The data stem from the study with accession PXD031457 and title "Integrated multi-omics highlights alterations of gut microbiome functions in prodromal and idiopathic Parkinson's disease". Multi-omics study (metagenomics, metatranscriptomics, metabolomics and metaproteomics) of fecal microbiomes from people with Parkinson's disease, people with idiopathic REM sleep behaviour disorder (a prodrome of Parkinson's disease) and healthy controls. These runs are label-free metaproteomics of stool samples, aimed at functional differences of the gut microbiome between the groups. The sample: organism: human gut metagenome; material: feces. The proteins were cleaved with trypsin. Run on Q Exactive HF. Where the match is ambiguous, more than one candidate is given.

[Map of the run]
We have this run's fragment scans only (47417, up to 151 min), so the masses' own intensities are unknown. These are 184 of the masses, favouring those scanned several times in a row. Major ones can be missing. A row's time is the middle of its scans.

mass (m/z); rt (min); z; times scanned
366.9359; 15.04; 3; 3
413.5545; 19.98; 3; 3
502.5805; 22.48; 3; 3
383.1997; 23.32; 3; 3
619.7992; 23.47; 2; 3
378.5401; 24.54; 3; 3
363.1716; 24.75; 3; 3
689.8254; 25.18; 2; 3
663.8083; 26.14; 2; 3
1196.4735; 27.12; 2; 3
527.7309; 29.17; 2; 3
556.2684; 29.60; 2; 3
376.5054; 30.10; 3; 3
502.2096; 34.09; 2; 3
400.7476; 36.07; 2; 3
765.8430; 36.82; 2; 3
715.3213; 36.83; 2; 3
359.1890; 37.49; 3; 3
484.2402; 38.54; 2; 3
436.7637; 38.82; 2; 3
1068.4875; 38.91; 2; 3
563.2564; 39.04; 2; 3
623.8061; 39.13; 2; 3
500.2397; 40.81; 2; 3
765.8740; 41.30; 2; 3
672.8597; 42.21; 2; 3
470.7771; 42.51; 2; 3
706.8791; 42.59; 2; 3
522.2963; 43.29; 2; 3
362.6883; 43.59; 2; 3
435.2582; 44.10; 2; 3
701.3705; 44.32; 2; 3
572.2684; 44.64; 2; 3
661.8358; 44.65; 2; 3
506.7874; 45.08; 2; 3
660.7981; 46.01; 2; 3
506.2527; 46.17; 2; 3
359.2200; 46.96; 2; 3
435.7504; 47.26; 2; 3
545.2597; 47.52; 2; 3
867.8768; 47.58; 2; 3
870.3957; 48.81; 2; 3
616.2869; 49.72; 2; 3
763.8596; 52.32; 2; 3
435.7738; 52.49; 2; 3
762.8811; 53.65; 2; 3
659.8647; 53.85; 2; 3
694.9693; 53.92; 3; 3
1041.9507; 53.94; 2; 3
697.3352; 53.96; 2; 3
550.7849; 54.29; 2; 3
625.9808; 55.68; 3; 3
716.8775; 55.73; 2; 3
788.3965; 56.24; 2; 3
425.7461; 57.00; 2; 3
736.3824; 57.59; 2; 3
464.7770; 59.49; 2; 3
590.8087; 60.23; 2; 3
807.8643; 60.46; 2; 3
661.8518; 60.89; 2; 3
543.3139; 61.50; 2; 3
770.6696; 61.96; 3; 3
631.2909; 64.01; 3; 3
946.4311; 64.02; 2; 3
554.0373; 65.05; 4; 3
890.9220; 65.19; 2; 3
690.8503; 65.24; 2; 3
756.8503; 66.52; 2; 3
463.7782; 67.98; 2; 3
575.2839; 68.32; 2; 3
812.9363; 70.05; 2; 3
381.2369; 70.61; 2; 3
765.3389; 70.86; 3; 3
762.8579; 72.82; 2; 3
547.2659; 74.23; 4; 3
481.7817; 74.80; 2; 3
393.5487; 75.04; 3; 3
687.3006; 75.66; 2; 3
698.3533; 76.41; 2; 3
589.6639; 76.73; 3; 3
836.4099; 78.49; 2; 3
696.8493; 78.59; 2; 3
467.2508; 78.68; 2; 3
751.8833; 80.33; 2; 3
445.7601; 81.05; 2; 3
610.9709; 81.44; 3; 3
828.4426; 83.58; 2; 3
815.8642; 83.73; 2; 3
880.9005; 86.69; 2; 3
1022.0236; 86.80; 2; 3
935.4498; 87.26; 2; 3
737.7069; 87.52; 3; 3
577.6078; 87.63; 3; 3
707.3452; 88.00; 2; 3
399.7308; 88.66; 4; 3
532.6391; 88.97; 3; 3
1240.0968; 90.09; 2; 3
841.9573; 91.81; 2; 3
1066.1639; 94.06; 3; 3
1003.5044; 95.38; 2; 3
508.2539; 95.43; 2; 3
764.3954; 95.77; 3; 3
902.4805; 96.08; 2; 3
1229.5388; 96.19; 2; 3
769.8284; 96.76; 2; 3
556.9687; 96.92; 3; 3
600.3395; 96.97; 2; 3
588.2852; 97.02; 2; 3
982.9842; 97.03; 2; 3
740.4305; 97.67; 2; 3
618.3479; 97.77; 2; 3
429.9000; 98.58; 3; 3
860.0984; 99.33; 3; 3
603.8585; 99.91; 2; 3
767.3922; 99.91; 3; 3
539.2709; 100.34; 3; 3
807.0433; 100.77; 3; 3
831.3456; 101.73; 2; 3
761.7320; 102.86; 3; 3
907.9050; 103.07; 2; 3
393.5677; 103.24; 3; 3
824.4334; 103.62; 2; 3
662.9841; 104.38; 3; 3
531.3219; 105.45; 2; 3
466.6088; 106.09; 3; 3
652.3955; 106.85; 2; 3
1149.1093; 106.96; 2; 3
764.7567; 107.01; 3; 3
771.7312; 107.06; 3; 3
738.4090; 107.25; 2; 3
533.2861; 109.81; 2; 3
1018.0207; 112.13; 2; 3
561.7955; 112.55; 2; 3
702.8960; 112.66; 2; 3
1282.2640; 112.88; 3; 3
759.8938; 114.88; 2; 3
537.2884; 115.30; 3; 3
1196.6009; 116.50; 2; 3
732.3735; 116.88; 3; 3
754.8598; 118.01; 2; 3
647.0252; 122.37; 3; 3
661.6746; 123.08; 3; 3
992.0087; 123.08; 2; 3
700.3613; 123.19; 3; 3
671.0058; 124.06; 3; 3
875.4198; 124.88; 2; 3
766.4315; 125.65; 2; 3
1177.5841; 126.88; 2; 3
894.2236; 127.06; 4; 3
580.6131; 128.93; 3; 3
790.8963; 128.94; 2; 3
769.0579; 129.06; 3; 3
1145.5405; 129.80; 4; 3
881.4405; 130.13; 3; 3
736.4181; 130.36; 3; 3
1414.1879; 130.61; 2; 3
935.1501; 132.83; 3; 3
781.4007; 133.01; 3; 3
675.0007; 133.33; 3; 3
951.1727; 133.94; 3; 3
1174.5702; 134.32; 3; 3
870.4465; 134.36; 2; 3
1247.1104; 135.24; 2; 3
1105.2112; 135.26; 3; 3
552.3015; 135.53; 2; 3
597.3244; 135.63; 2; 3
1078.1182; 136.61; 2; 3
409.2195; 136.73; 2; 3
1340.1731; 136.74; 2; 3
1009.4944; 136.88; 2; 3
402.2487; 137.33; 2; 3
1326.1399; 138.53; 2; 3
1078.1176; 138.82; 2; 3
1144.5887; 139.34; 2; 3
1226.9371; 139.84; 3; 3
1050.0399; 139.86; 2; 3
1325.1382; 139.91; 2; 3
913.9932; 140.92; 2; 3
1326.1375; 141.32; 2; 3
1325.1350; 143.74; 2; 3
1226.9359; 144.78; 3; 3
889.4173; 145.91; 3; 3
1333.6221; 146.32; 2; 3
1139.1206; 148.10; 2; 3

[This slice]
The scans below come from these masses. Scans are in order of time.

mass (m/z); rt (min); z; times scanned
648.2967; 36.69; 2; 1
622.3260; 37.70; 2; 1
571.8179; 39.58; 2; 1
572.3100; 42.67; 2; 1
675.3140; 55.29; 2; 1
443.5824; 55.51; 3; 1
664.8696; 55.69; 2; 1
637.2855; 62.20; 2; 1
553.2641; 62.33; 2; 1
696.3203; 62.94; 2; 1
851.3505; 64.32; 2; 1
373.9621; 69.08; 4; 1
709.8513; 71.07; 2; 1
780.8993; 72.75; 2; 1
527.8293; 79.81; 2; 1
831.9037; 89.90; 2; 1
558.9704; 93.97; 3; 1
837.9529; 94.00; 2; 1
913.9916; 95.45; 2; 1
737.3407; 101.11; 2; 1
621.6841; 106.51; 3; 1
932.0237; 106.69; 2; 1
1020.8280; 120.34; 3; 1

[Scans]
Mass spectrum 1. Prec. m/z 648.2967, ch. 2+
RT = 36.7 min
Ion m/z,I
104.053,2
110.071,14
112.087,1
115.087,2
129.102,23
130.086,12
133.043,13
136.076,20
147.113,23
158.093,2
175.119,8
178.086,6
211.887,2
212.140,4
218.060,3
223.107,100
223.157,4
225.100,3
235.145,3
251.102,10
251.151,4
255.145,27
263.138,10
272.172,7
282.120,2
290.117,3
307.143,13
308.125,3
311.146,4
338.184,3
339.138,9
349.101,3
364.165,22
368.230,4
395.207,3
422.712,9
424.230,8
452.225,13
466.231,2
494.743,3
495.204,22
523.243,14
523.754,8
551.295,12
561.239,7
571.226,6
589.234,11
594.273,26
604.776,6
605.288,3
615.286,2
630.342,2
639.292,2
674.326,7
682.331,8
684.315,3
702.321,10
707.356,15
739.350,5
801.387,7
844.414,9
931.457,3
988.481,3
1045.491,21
Best candidate: SYGGSHIVMGC[+57.0215]K (almost certain)
Fragment matches: 104.053 immonium M; 110.071 immonium H; 129.102 y1-H2O+; 130.086 y1-NH3+; 133.043 immonium C(cam); 136.076 immonium Y; 147.113 y1+; 218.060 internal GC[+57.0215]; 223.107 a2+; 223.157 internal HI-CO; 225.100 internal SH; 251.102 b2+; 251.151 internal HI; 282.120 internal GSH; 290.117 b3-H2O+; 307.143 y2+; 308.125 b3+; 338.184 internal SHI; 339.138 internal GGSH; 349.101 internal MGC[+57.0215]; 364.165 y3+; 422.712 y7++; 466.231 y8++; 494.743 y9++; 495.204 y4+; 523.243 y10++; 561.239 a6+; 571.226 b6-H2O+; 589.234 b6+; 594.273 y5+; 604.776 y11++; 639.292 precursor-H2O++; 674.326 a7+; 684.315 b7-H2O+; 702.321 b7+; 707.356 y6+; 801.387 b8+; 844.414 y7+; 931.457 y8+; 988.481 y9+; 1045.491 y10+

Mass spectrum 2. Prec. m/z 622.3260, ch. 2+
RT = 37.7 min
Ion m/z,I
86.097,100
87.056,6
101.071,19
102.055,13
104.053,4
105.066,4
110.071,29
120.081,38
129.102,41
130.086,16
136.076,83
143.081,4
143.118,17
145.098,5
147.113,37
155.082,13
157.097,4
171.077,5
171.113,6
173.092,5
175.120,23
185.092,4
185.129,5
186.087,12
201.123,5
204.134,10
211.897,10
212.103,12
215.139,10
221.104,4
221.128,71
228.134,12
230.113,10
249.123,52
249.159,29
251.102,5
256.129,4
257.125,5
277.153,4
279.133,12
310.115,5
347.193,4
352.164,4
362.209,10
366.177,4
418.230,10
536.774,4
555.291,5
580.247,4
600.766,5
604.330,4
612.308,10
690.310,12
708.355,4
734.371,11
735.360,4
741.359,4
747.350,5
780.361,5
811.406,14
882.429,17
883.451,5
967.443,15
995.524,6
Best candidate: TFIAAQGHDVGK (almost certain)
Fragment matches: 86.097 immonium L/I; 101.071 immonium Q; 110.071 immonium H; 120.081 immonium F; 129.102 y1-H2O+; 130.086 y1-NH3+; 143.081 internal AA; 147.113 y1+; 157.097 internal VG; 185.129 internal IA; 186.087 internal QG; 204.134 y2+; 221.128 a2+; 249.123 b2+; 257.125 internal AQG; 310.115 internal GHD; 352.164 internal HDV; 362.209 b3+; 418.230 y4+; 555.291 y5+; 612.308 y6+; 811.406 y8+; 995.524 y10+

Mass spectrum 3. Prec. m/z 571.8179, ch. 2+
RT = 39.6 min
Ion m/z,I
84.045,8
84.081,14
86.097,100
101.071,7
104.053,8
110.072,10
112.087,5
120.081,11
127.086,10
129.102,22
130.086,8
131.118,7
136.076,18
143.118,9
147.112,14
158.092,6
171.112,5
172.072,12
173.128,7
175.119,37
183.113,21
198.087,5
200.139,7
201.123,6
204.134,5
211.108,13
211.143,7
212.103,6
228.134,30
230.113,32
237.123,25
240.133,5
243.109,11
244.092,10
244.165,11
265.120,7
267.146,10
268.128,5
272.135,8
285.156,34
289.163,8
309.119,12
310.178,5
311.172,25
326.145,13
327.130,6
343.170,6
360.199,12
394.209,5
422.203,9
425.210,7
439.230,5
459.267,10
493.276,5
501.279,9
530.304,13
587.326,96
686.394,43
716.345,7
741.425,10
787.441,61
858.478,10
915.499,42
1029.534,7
Best candidate: LNGATVGAVANR (almost certain)
Fragment matches: 86.097 immonium L/I; 112.087 immonium R-NH3; 143.118 internal AV-CO; 158.092 y1-NH3+; 171.112 internal AV; 172.072 internal NG; 173.128 internal TV-CO; 175.119 y1+; 183.113 internal TV-H2O; 200.139 a2+; 201.123 internal TV; 211.108 b2-NH3+; 212.103 internal GAT-H2O; 228.134 b2+; 230.113 internal GAT; 243.109 internal NGA; 267.146 b3-H2O+; 268.128 b3-NH3+; 272.135 y2-NH3+; 285.156 b3+; 289.163 y2+; 343.170 y3-NH3+; 360.199 y3+; 439.230 b5-H2O+; 459.267 y4+; 530.304 y5+; 587.326 y6+; 686.394 y7+; 787.441 y8+; 858.478 y9+; 915.499 y10+; 1029.534 y11+

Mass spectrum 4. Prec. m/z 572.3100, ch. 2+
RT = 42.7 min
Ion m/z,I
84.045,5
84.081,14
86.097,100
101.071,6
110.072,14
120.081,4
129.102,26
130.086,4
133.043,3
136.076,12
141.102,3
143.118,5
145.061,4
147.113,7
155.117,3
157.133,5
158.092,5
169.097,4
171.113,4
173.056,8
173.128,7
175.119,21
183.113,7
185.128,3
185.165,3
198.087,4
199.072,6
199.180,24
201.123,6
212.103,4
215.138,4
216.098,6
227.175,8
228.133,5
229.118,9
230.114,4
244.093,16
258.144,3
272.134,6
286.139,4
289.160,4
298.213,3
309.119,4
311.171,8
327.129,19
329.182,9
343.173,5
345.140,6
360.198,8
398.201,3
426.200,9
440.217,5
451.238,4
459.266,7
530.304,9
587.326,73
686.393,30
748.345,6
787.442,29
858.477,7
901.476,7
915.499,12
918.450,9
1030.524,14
Against scan 3, this peptide measures about 0.98 Da heavier. Recurring here: that scan's y3+, y4+, y5+, y6+, y7+, y8+, y9+ and y10+. Shifted by that mass: that scan's b2+ to 229.118, b3+ to 286.139, y11+ to 1030.524.
Best candidate: LN[+0.9840]GATVGAVANR (almost certain)
Fragment matches: 86.097 immonium L/I; 143.118 internal AV-CO; 145.061 internal N[+0.9840]G-CO; 158.092 y1-NH3+; 171.113 internal AV; 173.056 internal N[+0.9840]G; 175.119 y1+; 201.123 a2+; 212.103 internal GAT-H2O; 228.133 internal VGA; 229.118 b2+; 230.114 internal GAT; 244.093 internal N[+0.9840]GA; 258.144 a3+; 272.134 y2-NH3+; 286.139 b3+; 289.160 y2+; 329.182 internal GATV; 343.173 y3-NH3+; 345.140 internal N[+0.9840]GAT; 360.198 y3+; 440.217 b5-H2O+; 459.266 y4+; 530.304 y5+; 587.326 y6+; 686.393 y7+; 787.442 y8+; 858.477 y9+; 915.499 y10+; 1030.524 y11+

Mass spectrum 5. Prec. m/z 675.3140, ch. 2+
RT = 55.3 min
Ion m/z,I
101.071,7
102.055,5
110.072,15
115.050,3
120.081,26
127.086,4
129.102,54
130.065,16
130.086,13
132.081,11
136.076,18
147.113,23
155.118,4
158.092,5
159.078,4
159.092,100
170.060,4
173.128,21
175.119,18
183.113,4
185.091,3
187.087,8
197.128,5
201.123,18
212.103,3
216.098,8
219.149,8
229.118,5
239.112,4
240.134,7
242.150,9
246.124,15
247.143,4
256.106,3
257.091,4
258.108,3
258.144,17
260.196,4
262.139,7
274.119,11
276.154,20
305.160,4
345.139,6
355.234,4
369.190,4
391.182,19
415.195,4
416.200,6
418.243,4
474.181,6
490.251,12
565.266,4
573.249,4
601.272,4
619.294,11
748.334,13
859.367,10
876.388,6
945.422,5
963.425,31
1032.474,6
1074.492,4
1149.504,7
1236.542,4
Best candidate: LSWSQEEVDEK (almost certain)
Fragment matches: 101.071 immonium Q; 102.055 immonium E; 129.102 y1-H2O+; 130.086 y1-NH3+; 147.113 y1+; 159.092 immonium W; 173.128 a2+; 183.113 b2-H2O+; 201.123 b2+; 216.098 internal SQ; 229.118 internal EV; 246.124 internal SW-CO; 256.106 internal SW-H2O; 258.108 internal QE; 258.144 y2-H2O+; 274.119 internal SW; 276.154 y2+; 345.139 internal SQE; 369.190 b3-H2O+; 391.182 y3+; 474.181 internal SQEE; 490.251 y4+; 619.294 y5+; 748.334 y6+; 859.367 y7-NH3+; 876.388 y7+; 945.422 y8-H2O+; 963.425 y8+; 1149.504 y9+; 1236.542 y10+

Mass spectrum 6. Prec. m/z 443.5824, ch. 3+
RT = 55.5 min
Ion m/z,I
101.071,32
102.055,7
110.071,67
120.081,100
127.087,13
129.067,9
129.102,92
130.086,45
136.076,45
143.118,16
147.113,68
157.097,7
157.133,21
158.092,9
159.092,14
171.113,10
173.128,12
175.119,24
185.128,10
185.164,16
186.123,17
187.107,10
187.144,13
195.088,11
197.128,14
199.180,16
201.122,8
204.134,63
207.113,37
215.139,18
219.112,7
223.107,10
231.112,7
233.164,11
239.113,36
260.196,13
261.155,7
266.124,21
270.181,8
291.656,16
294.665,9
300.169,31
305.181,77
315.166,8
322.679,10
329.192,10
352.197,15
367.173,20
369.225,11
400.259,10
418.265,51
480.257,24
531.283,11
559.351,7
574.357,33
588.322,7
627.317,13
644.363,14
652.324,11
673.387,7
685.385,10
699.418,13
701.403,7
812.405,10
Best candidate: LTHQFQGVLTGK (almost certain)
Fragment matches: 101.071 immonium Q; 110.071 immonium H; 120.081 immonium F; 129.102 y1-H2O+; 130.086 y1-NH3+; 147.113 y1+; 157.097 internal GV; 186.123 y2-H2O+; 187.107 y2-NH3+; 187.144 a2+; 197.128 b2-H2O+; 201.122 y4-NH3++; 204.134 y2+; 215.139 b2+; 239.113 internal TH; 266.124 internal HQ; 270.181 internal GVL; 305.181 y3+; 352.197 b3+; 367.173 internal THQ; 400.259 y4-H2O+; 418.265 y4+; 480.257 b4+; 574.357 y6+; 685.385 y7-NH3+; 812.405 b7+

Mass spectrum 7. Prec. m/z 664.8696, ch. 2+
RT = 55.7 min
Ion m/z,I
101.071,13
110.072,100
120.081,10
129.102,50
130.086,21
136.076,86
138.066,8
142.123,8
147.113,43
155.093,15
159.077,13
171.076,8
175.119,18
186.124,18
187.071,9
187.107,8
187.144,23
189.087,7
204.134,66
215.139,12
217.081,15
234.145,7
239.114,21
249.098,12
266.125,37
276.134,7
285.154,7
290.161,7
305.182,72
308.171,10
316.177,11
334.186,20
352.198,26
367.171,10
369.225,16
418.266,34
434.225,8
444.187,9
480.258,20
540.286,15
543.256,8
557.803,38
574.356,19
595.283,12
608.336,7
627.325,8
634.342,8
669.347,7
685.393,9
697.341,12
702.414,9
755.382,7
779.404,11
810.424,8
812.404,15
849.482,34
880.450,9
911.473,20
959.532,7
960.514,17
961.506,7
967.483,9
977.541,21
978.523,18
The same neutral mass as scan 6, in a different charge state and at about the same time. Recurring here: that scan's b3+, b4+, b7+, y1+, y2+, y3+, y4+ and y6+.
Best candidate: LTHQFQGVLTGK (almost certain)
Fragment matches: 101.071 immonium Q; 110.072 immonium H; 120.081 immonium F; 129.102 y1-H2O+; 130.086 y1-NH3+; 147.113 y1+; 159.077 internal TG; 186.124 y2-H2O+; 187.107 y2-NH3+; 187.144 a2+; 204.134 y2+; 215.139 b2+; 239.114 internal TH; 266.125 internal HQ; 276.134 internal QF; 285.154 internal QGV; 305.182 y3+; 334.186 b3-H2O+; 352.198 b3+; 367.171 internal THQ; 418.266 y4+; 480.258 b4+; 557.803 y10++; 574.356 y6+; 627.325 b5+; 685.393 y7-NH3+; 702.414 y7+; 755.382 b6+; 812.404 b7+; 849.482 y8+; 911.473 b8+; 959.532 y9-H2O+; 960.514 y9-NH3+; 977.541 y9+

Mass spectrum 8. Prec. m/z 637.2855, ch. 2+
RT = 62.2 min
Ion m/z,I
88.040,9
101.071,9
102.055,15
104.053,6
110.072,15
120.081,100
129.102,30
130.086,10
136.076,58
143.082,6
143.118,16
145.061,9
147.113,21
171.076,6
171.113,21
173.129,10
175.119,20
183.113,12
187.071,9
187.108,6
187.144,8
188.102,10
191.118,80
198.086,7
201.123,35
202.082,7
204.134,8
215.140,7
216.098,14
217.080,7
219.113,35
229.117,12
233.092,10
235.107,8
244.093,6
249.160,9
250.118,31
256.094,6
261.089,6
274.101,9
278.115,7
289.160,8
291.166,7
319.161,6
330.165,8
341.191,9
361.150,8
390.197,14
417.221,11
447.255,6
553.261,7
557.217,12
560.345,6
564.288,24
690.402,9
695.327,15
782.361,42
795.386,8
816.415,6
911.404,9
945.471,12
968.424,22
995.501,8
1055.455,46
Best candidate: AFSGESMFQNR (almost certain)
Fragment matches: 101.071 immonium Q; 102.055 immonium E; 104.053 immonium M; 120.081 immonium F; 145.061 internal SG; 175.119 y1+; 187.071 internal GE; 191.118 a2+; 217.080 internal ES; 219.113 b2+; 235.107 internal FS; 256.094 internal SGE-H2O; 274.101 internal SGE; 289.160 y2+; 417.221 y3+; 564.288 y4+; 695.327 y5+; 782.361 y6+; 911.404 y7+; 968.424 y8+; 1055.455 y9+

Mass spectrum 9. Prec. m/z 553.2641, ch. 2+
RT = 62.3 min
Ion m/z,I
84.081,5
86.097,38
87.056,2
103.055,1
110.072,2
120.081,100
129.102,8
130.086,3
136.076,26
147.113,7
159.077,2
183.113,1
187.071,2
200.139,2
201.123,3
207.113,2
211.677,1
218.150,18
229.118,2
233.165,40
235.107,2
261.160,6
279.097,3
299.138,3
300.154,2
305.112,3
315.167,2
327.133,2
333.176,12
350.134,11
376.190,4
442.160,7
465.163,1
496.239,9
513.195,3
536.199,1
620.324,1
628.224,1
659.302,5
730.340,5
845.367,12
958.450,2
Best candidate: FLN[+0.9840]AYYDAK (almost certain)
Fragment matches: 84.081 immonium K-NH3; 86.097 immonium L/I; 120.081 immonium F; 129.102 y1-H2O+; 130.086 y1-NH3+; 136.076 immonium Y; 147.113 y1+; 159.077 internal N[+0.9840]A-CO; 187.071 internal N[+0.9840]A; 200.139 y2-H2O+; 201.123 y2-NH3+; 207.113 internal AY-CO; 218.150 y2+; 229.118 internal LN[+0.9840]; 233.165 a2+; 235.107 internal AY; 261.160 b2+; 279.097 internal YD; 299.138 internal YY-CO; 300.154 internal LN[+0.9840]A; 315.167 y3-H2O+; 327.133 internal YY; 333.176 y3+; 350.134 internal N[+0.9840]AY; 376.190 b3+; 442.160 internal YYD; 496.239 y4+; 513.195 internal N[+0.9840]AYY; 659.302 y5+; 730.340 y6+; 845.367 y7+; 958.450 y8+

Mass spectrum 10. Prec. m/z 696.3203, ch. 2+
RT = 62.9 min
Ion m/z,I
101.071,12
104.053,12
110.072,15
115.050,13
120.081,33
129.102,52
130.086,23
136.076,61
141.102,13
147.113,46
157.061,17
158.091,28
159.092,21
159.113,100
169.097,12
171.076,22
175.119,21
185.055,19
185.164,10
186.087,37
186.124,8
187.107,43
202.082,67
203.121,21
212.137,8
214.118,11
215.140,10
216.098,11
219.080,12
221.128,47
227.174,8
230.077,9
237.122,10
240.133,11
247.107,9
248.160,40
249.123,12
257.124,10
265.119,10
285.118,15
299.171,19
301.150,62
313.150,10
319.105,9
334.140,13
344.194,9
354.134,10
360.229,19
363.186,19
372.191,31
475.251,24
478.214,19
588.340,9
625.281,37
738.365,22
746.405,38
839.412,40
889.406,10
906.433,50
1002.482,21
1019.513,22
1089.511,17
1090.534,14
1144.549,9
Best candidate: SNTSYTLFDDTK (almost certain)
Fragment matches: 120.081 immonium F; 129.102 y1-H2O+; 130.086 y1-NH3+; 136.076 immonium Y; 147.113 y1+; 185.055 b2-NH3+; 202.082 b2+; 248.160 y2+; 285.118 b3-H2O+; 363.186 y3+; 478.214 y4+; 625.281 y5+; 738.365 y6+; 839.412 y7+; 1002.482 y8+; 1089.511 y9+

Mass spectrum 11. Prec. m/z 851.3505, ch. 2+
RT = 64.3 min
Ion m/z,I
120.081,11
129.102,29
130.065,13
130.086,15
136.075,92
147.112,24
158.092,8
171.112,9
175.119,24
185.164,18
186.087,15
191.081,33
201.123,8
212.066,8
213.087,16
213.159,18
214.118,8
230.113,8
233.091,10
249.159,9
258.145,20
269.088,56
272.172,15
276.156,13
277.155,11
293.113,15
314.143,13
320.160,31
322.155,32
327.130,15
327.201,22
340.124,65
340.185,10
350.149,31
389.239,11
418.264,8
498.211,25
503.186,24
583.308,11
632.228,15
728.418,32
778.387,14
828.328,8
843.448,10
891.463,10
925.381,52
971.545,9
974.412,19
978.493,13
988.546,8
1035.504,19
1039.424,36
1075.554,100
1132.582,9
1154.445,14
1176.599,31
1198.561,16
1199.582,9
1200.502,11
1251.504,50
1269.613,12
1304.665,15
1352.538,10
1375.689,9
Best candidate: YWTPDNPTNDYC[+57.0215]R (almost certain)
Fragment matches: 136.075 immonium Y; 158.092 y1-NH3+; 175.119 y1+; 322.155 a2+; 327.130 internal PDN; 350.149 b2+; 498.211 y3+; 828.328 y6+; 925.381 y7+; 1039.424 y8+; 1154.445 y9+; 1251.504 y10+; 1352.538 y11+

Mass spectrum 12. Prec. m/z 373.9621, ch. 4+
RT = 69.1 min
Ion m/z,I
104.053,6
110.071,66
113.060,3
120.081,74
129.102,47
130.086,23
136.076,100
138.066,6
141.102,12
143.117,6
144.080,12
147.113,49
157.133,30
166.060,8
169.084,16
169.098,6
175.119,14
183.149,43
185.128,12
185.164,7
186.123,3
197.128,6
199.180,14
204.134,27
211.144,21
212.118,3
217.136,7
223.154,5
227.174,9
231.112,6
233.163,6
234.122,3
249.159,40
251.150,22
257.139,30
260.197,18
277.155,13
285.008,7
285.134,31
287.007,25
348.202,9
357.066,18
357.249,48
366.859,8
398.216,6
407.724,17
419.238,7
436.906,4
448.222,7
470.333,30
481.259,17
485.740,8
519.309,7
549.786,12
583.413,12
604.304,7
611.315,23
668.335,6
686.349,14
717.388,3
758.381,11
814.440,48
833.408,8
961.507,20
Best candidate: IAPIHFPIREDGK (about even); else IAPLHFPIREDGK (about even)
The sequence fits with Ile and with Leu.
Fragment matches, assuming the first: 110.071 immonium H; 120.081 immonium F; 129.102 y1-H2O+; 130.086 y1-NH3+; 147.113 y1+; 157.133 a2+; 185.128 b2+; 186.123 y2-H2O+; 204.134 y2+; 348.202 internal PIH; 366.859 y9+++; 398.216 internal IHF; 407.724 y7++; 419.238 internal APIH; 436.906 y11+++; 481.259 y8++; 549.786 y9++; 604.304 y5+; 611.315 internal PIRED; 668.335 internal PIREDG; 717.388 y6+; 814.440 y7+; 961.507 y8+

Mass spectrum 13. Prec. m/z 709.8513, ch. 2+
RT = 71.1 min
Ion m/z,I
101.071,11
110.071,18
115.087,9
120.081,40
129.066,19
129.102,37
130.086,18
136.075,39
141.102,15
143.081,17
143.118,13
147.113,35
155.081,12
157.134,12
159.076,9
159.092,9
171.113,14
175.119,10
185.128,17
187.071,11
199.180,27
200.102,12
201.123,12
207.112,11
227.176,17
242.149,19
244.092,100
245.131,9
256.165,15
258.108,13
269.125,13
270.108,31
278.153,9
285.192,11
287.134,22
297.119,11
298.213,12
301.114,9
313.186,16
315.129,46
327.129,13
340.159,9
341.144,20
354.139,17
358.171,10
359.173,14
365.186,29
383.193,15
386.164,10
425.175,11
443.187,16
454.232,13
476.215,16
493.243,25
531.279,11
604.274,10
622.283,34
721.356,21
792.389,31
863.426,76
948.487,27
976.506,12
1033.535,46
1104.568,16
Best candidate: AGDAAGIAAVEQSMK (almost certain)
Fragment matches: 101.071 a2+; 115.087 internal AA-CO; 129.066 b2+; 129.102 y1-H2O+; 130.086 y1-NH3+; 143.081 internal AA; 143.118 internal GI-CO; 147.113 y1+; 157.134 internal IA-CO; 159.076 internal DA-CO; 171.113 internal GI; 185.128 internal IA; 187.071 internal DA; 200.102 internal AAG; 242.149 internal AGI; 244.092 b3+; 256.165 internal IAA; 258.108 internal EQ; 278.153 y2+; 287.134 a4+; 297.119 b4-H2O+; 313.186 internal AAGI; 315.129 b4+; 358.171 a5+; 365.186 y3+; 386.164 b5+; 425.175 b6-H2O+; 443.187 b6+; 476.215 y4-NH3+; 493.243 y4+; 604.274 y5-H2O+; 622.283 y5+; 721.356 y6+; 792.389 y7+; 863.426 y8+; 976.506 y9+; 1033.535 y10+; 1104.568 y11+

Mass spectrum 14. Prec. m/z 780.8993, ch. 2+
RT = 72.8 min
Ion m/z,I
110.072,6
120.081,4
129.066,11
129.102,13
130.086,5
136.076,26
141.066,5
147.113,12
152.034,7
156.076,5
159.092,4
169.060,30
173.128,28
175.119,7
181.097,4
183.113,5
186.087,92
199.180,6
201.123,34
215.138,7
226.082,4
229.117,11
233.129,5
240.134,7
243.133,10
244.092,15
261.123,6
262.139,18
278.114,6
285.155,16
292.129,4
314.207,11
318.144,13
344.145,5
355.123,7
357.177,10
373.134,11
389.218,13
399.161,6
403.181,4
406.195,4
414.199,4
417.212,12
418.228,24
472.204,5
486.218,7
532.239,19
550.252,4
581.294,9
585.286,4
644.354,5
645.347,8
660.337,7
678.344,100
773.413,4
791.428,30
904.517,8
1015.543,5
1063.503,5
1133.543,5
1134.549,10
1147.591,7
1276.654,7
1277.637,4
Best candidate: GQVEDQILPYGVDK (almost certain)
Fragment matches: 129.102 y1-H2O+; 130.086 y1-NH3+; 136.076 immonium Y; 147.113 y1+; 169.060 b2-NH3+; 186.087 b2+; 201.123 internal VE-CO; 229.117 internal VE; 233.129 internal PY-CO; 244.092 internal DQ; 261.123 internal PY; 262.139 y2+; 285.155 b3+; 318.144 internal PYG; 344.145 internal VED; 355.123 internal EDQ-H2O; 357.177 internal QVE; 373.134 internal EDQ; 414.199 b4+; 417.212 internal PYGV; 418.228 y4+; 472.204 internal QVED; 486.218 internal EDQI; 532.239 internal PYGVD; 581.294 y5+; 660.337 y6-H2O+; 678.344 y6+; 773.413 y7-H2O+; 791.428 y7+; 904.517 y8+; 1015.543 y9-NH3+; 1147.591 y10+

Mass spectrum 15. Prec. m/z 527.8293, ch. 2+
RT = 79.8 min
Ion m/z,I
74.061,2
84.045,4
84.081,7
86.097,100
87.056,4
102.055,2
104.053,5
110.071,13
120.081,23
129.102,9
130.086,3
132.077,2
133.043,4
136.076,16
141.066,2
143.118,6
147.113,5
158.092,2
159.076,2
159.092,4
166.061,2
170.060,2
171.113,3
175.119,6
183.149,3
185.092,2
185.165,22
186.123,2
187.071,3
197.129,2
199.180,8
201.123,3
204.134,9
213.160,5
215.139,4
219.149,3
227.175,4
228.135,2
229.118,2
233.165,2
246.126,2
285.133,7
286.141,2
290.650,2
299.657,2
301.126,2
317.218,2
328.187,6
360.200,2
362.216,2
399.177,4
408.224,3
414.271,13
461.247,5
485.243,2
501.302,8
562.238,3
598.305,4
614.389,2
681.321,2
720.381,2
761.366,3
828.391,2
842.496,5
Best candidate: IVDLISPIGK (almost certain)
Fragment matches: 84.081 immonium K-NH3; 86.097 immonium L/I; 129.102 y1-H2O+; 130.086 y1-NH3+; 143.118 internal IG-CO; 147.113 y1+; 171.113 internal IG; 185.092 internal SP; 185.165 a2+; 186.123 y2-H2O+; 199.180 internal LI-CO; 201.123 internal IS; 204.134 y2+; 213.160 b2+; 227.175 internal LI; 229.118 internal DL; 317.218 y3+; 328.187 b3+; 414.271 y4+; 501.302 y5+; 614.389 y6+; 842.496 y8+
Likely co-fragmented peptide: FHNYINC[+57.0215]IEGVYHTGQR [z=4] - 175.119 y1+; 285.133 b2+; 360.200 y3+; 399.177 b3+; 461.247 y4+; 562.238 b4+; 598.305 y5+; 761.366 y6+

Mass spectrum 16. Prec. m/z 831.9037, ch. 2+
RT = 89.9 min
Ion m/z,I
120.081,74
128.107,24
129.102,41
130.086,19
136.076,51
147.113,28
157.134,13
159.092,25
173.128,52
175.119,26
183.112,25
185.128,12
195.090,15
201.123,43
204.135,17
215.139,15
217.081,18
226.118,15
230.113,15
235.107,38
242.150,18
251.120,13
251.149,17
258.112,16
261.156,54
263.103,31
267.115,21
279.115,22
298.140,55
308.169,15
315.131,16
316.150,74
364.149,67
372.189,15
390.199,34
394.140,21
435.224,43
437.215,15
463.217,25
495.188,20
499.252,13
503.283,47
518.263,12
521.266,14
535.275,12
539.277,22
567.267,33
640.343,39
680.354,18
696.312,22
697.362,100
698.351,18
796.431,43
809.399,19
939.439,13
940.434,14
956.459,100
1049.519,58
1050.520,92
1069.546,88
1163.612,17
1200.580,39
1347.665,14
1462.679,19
Best candidate: VTDFMLC[+57.0215]VGHLEGGK (almost certain)
Fragment matches: 120.081 immonium F; 129.102 y1-H2O+; 130.086 y1-NH3+; 147.113 y1+; 173.128 a2+; 183.112 b2-H2O+; 195.090 internal GH; 201.123 b2+; 204.135 y2+; 217.081 internal TD; 235.107 internal DF-CO; 251.120 internal FM-CO; 251.149 internal HL; 261.156 y3+; 263.103 internal DF; 279.115 internal FM; 298.140 b3-H2O+; 308.169 internal GHL; 316.150 b3+; 364.149 internal TDF; 372.189 y4-H2O+; 390.199 y4+; 394.140 internal DFM; 435.224 a4+; 437.215 internal GHLE; 463.217 b4+; 495.188 internal TDFM; 503.283 y5+; 535.275 y10++; 640.343 y6+; 697.362 y7+; 796.431 y8+; 939.439 y9-NH3+; 940.434 y9-NH3+ M+1; 956.459 y9+; 1069.546 y10+; 1200.580 y11+; 1347.665 y12+; 1462.679 y13+

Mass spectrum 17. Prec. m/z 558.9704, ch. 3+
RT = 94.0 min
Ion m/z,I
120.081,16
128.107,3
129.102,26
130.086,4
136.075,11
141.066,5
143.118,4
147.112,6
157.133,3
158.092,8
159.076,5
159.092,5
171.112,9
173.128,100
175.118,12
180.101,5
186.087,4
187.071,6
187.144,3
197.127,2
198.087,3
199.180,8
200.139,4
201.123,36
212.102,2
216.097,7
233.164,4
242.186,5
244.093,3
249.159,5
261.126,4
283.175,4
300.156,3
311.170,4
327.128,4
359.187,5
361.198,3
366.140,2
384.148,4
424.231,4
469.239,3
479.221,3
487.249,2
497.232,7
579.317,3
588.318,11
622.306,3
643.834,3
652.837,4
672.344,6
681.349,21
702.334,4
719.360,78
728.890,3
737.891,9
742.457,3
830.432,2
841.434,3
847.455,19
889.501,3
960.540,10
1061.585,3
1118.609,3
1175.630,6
Best candidate: SLLGEGGTLKPNFWR (almost certain)
Fragment matches: 120.081 immonium F; 141.066 internal GT-H2O; 143.118 internal LG-CO; 158.092 y1-NH3+; 159.076 internal GT; 159.092 immonium W; 171.112 internal LG; 173.128 a2+; 175.118 y1+; 187.071 internal GE; 198.087 internal GGT-H2O; 201.123 b2+; 212.102 internal PN; 216.097 internal GGT; 242.186 internal LK; 244.093 internal GEG; 300.156 internal LGE; 361.198 y2+; 424.231 y6++; 579.317 y10-H2O++; 588.318 y10++; 622.306 y4+; 643.834 y11-H2O++; 652.837 y11++; 672.344 y12-H2O++; 681.349 y12++; 702.334 y5-NH3+; 719.360 y5+; 728.890 y13-H2O++; 737.891 y13++; 830.432 y6-NH3+; 847.455 y6+; 960.540 y7+; 1061.585 y8+; 1118.609 y9+; 1175.630 y10+

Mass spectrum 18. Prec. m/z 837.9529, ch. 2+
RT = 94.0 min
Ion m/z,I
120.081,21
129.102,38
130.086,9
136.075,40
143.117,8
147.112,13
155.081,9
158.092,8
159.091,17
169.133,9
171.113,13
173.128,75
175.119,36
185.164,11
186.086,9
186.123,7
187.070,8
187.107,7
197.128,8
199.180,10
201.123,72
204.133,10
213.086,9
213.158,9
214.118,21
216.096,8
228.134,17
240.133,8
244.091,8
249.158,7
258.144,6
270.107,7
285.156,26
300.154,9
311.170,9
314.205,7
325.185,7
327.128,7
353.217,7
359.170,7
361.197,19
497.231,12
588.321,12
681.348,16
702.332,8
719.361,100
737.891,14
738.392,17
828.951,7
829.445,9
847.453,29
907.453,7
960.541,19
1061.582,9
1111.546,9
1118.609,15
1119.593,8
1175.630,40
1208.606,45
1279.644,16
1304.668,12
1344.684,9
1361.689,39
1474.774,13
Same neutral mass as scan 17, at another charge and at about the same time. The peaks in common include that scan's y6+, y7+, y8+, y9+, y10+, y10++, y12++ and y13++.
Best candidate: SLLGEGGTLKPNFWR (almost certain)
Fragment matches: 120.081 immonium F; 143.117 internal LG-CO; 158.092 y1-NH3+; 159.091 immonium W; 171.113 internal LG; 173.128 a2+; 175.119 y1+; 187.070 internal GE; 201.123 b2+; 216.096 internal GGT; 244.091 internal GEG; 300.154 internal LGE; 314.205 b3+; 353.217 b4-H2O+; 359.170 internal PNF; 361.197 y2+; 588.321 y10++; 681.348 y12++; 702.332 y5-NH3+; 719.361 y5+; 737.891 y13++; 738.392 y13++ M+1; 828.951 precursor-H2O++; 829.445 precursor-NH3++; 847.453 y6+; 960.541 y7+; 1061.582 y8+; 1118.609 y9+; 1175.630 y10+; 1304.668 y11+; 1361.689 y12+; 1474.774 y13+

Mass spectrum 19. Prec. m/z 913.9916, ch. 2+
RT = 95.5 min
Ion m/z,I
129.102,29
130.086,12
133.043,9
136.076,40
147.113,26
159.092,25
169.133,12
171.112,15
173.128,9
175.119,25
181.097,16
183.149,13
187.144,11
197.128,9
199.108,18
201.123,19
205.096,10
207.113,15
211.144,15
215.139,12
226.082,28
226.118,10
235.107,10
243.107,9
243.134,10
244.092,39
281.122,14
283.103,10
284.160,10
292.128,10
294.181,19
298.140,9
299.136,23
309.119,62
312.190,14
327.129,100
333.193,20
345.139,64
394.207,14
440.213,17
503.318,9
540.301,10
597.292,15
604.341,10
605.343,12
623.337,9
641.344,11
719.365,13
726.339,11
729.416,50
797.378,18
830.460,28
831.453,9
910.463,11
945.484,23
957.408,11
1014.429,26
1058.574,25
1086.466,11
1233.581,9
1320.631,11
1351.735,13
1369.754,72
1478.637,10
Best candidate: ENTIPTIIDTPEALTAK (almost certain)
Fragment matches: 129.102 y1-H2O+; 130.086 y1-NH3+; 147.113 y1+; 171.112 internal PT-CO; 181.097 internal PT-H2O; 183.149 internal IP-CO; 187.144 internal TI-CO; 197.128 internal TI-H2O; 199.108 internal PT; 201.123 y2-NH3+; 211.144 internal IP; 215.139 internal TI; 226.082 b2-H2O+; 244.092 b2+; 294.181 internal TIP-H2O; 298.140 internal PEA; 312.190 internal TIP; 327.129 b3-H2O+; 345.139 b3+; 440.213 b4-H2O+; 503.318 y5+; 540.301 internal PTIID; 729.416 y7+; 830.460 y8+; 945.484 y9+; 1058.574 y10+; 1351.735 y13-H2O+; 1369.754 y13+
Likely co-fragmented peptide: GSQFNQPLLEFSGSC[+57.0215]AGC[+57.0215]AETSYAR [z=3] - 175.119 y1+; 726.339 y6+; 797.378 y7+; 957.408 y8+; 1014.429 y9+

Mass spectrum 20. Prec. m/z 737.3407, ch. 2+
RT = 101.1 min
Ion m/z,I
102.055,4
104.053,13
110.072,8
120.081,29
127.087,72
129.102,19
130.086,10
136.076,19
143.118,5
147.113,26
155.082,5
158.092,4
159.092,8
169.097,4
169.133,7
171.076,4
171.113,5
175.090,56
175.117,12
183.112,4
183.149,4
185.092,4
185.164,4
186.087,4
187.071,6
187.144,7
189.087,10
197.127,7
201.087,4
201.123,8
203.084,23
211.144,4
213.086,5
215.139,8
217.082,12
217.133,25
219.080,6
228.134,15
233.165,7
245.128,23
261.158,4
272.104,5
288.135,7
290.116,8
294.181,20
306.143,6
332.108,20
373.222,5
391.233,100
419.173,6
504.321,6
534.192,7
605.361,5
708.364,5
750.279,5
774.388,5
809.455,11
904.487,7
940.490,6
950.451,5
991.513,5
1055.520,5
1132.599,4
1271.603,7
Best candidate: SMAEDMGFTIPFK (almost certain)
Fragment matches: 102.055 immonium E; 104.053 immonium M; 120.081 immonium F; 129.102 y1-H2O+; 130.086 y1-NH3+; 147.113 y1+; 219.080 b2+; 272.104 b3-H2O+; 288.135 internal GFT-H2O; 290.116 b3+; 294.181 y2+; 306.143 internal GFT; 373.222 y3-H2O+; 391.233 y3+; 504.321 y4+; 534.192 b5+; 605.361 y5+; 809.455 y7+; 940.490 y8+; 1055.520 y9+

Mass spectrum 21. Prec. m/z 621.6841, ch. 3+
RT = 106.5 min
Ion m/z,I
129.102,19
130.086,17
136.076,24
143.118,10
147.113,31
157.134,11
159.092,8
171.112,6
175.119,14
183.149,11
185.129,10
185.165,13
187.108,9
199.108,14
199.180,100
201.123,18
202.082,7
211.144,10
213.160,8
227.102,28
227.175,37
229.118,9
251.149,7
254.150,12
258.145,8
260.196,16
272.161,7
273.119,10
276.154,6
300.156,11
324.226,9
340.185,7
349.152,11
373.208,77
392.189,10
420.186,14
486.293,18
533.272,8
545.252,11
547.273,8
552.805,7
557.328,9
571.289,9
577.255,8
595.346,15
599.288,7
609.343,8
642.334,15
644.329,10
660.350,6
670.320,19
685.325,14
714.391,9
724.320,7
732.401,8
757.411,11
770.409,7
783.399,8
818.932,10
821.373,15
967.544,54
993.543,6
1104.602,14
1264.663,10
Best candidate: LLASNFLHPILVGDPEK (almost certain)
Fragment matches: 129.102 y1-H2O+; 130.086 y1-NH3+; 147.113 y1+; 157.134 internal LA-CO; 183.149 internal PI-CO; 185.129 internal LA; 185.165 internal LV-CO; 187.108 y3++; 199.108 internal PE-CO; 199.180 a2+; 202.082 internal SN; 211.144 internal PI; 213.160 internal LV; 227.102 internal PE; 227.175 b2+; 251.149 internal LH; 254.150 internal LAS-H2O; 258.145 y2-H2O+; 272.161 internal LAS; 273.119 internal ASN; 276.154 y2+; 324.226 internal PIL; 349.152 internal SNF; 373.208 y3+; 420.186 internal ASNF; 545.252 y5+; 552.805 y10++; 595.346 internal PILVGD; 609.343 y11++; 644.329 y6+; 757.411 y7+; 818.932 y15++; 967.544 y9+; 993.543 b9+; 1104.602 y10+

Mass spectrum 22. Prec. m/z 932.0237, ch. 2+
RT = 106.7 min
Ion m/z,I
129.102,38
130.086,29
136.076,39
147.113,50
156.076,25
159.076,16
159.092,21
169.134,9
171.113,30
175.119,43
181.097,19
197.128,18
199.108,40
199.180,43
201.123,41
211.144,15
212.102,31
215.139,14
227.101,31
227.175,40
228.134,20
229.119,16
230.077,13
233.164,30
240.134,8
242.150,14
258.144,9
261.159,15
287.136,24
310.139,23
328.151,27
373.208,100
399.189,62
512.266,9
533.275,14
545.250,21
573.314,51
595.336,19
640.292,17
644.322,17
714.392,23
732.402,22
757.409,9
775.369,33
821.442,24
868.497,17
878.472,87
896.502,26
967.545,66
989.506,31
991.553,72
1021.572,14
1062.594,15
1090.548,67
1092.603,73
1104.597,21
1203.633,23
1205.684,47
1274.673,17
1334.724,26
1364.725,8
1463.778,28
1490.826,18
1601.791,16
The same neutral mass as scan 21, at another charge and at about the same time. Shared peaks include scan 21's b2+, y1+, y3+, y5+, y6+, y7+, y9+ and y10+.
Best candidate: LLASNFLHPILVGDPEK (almost certain)
Fragment matches: 129.102 y1-H2O+; 130.086 y1-NH3+; 147.113 y1+; 199.180 a2+; 227.175 b2+; 258.144 y2-H2O+; 373.208 y3+; 545.250 y5+; 644.322 y6+; 757.409 y7+; 868.497 a8+; 878.472 b8-H2O+; 896.502 b8+; 967.545 y9+; 1104.597 y10+; 1490.826 b14+

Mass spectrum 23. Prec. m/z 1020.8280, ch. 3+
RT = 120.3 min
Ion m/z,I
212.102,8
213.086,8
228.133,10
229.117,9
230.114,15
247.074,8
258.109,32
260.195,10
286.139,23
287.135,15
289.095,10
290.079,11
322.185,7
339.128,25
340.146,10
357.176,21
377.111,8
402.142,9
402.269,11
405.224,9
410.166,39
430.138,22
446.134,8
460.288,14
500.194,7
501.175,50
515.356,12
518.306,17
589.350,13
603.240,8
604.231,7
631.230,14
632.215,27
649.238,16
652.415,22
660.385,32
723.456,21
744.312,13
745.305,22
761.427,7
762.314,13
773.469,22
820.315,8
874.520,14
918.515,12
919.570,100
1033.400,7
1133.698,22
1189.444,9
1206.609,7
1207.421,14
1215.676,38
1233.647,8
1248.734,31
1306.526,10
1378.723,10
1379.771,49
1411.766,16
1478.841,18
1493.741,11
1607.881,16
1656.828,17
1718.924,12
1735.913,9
Best candidate: no reliable match

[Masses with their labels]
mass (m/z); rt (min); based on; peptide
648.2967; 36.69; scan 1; SYGGSHIVMGC[+57.0215]K
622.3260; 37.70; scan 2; TFIAAQGHDVGK
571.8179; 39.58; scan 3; LNGATVGAVANR
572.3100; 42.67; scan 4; LN[+0.9840]GATVGAVANR
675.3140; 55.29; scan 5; LSWSQEEVDEK
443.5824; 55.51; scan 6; LTHQFQGVLTGK
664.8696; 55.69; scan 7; LTHQFQGVLTGK
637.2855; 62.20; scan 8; AFSGESMFQNR
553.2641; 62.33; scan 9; FLN[+0.9840]AYYDAK
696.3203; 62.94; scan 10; SNTSYTLFDDTK
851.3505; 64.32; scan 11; YWTPDNPTNDYC[+57.0215]R
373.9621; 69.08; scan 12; IAPIHFPIREDGK (I or L uncertain)
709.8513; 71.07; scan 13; AGDAAGIAAVEQSMK
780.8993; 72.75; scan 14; GQVEDQILPYGVDK
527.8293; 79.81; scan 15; IVDLISPIGK
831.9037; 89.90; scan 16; VTDFMLC[+57.0215]VGHLEGGK
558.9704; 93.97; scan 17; SLLGEGGTLKPNFWR
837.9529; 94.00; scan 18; SLLGEGGTLKPNFWR
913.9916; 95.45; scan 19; ENTIPTIIDTPEALTAK
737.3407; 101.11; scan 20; SMAEDMGFTIPFK
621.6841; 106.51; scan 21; LLASNFLHPILVGDPEK
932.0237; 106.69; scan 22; LLASNFLHPILVGDPEK
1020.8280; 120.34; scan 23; unknown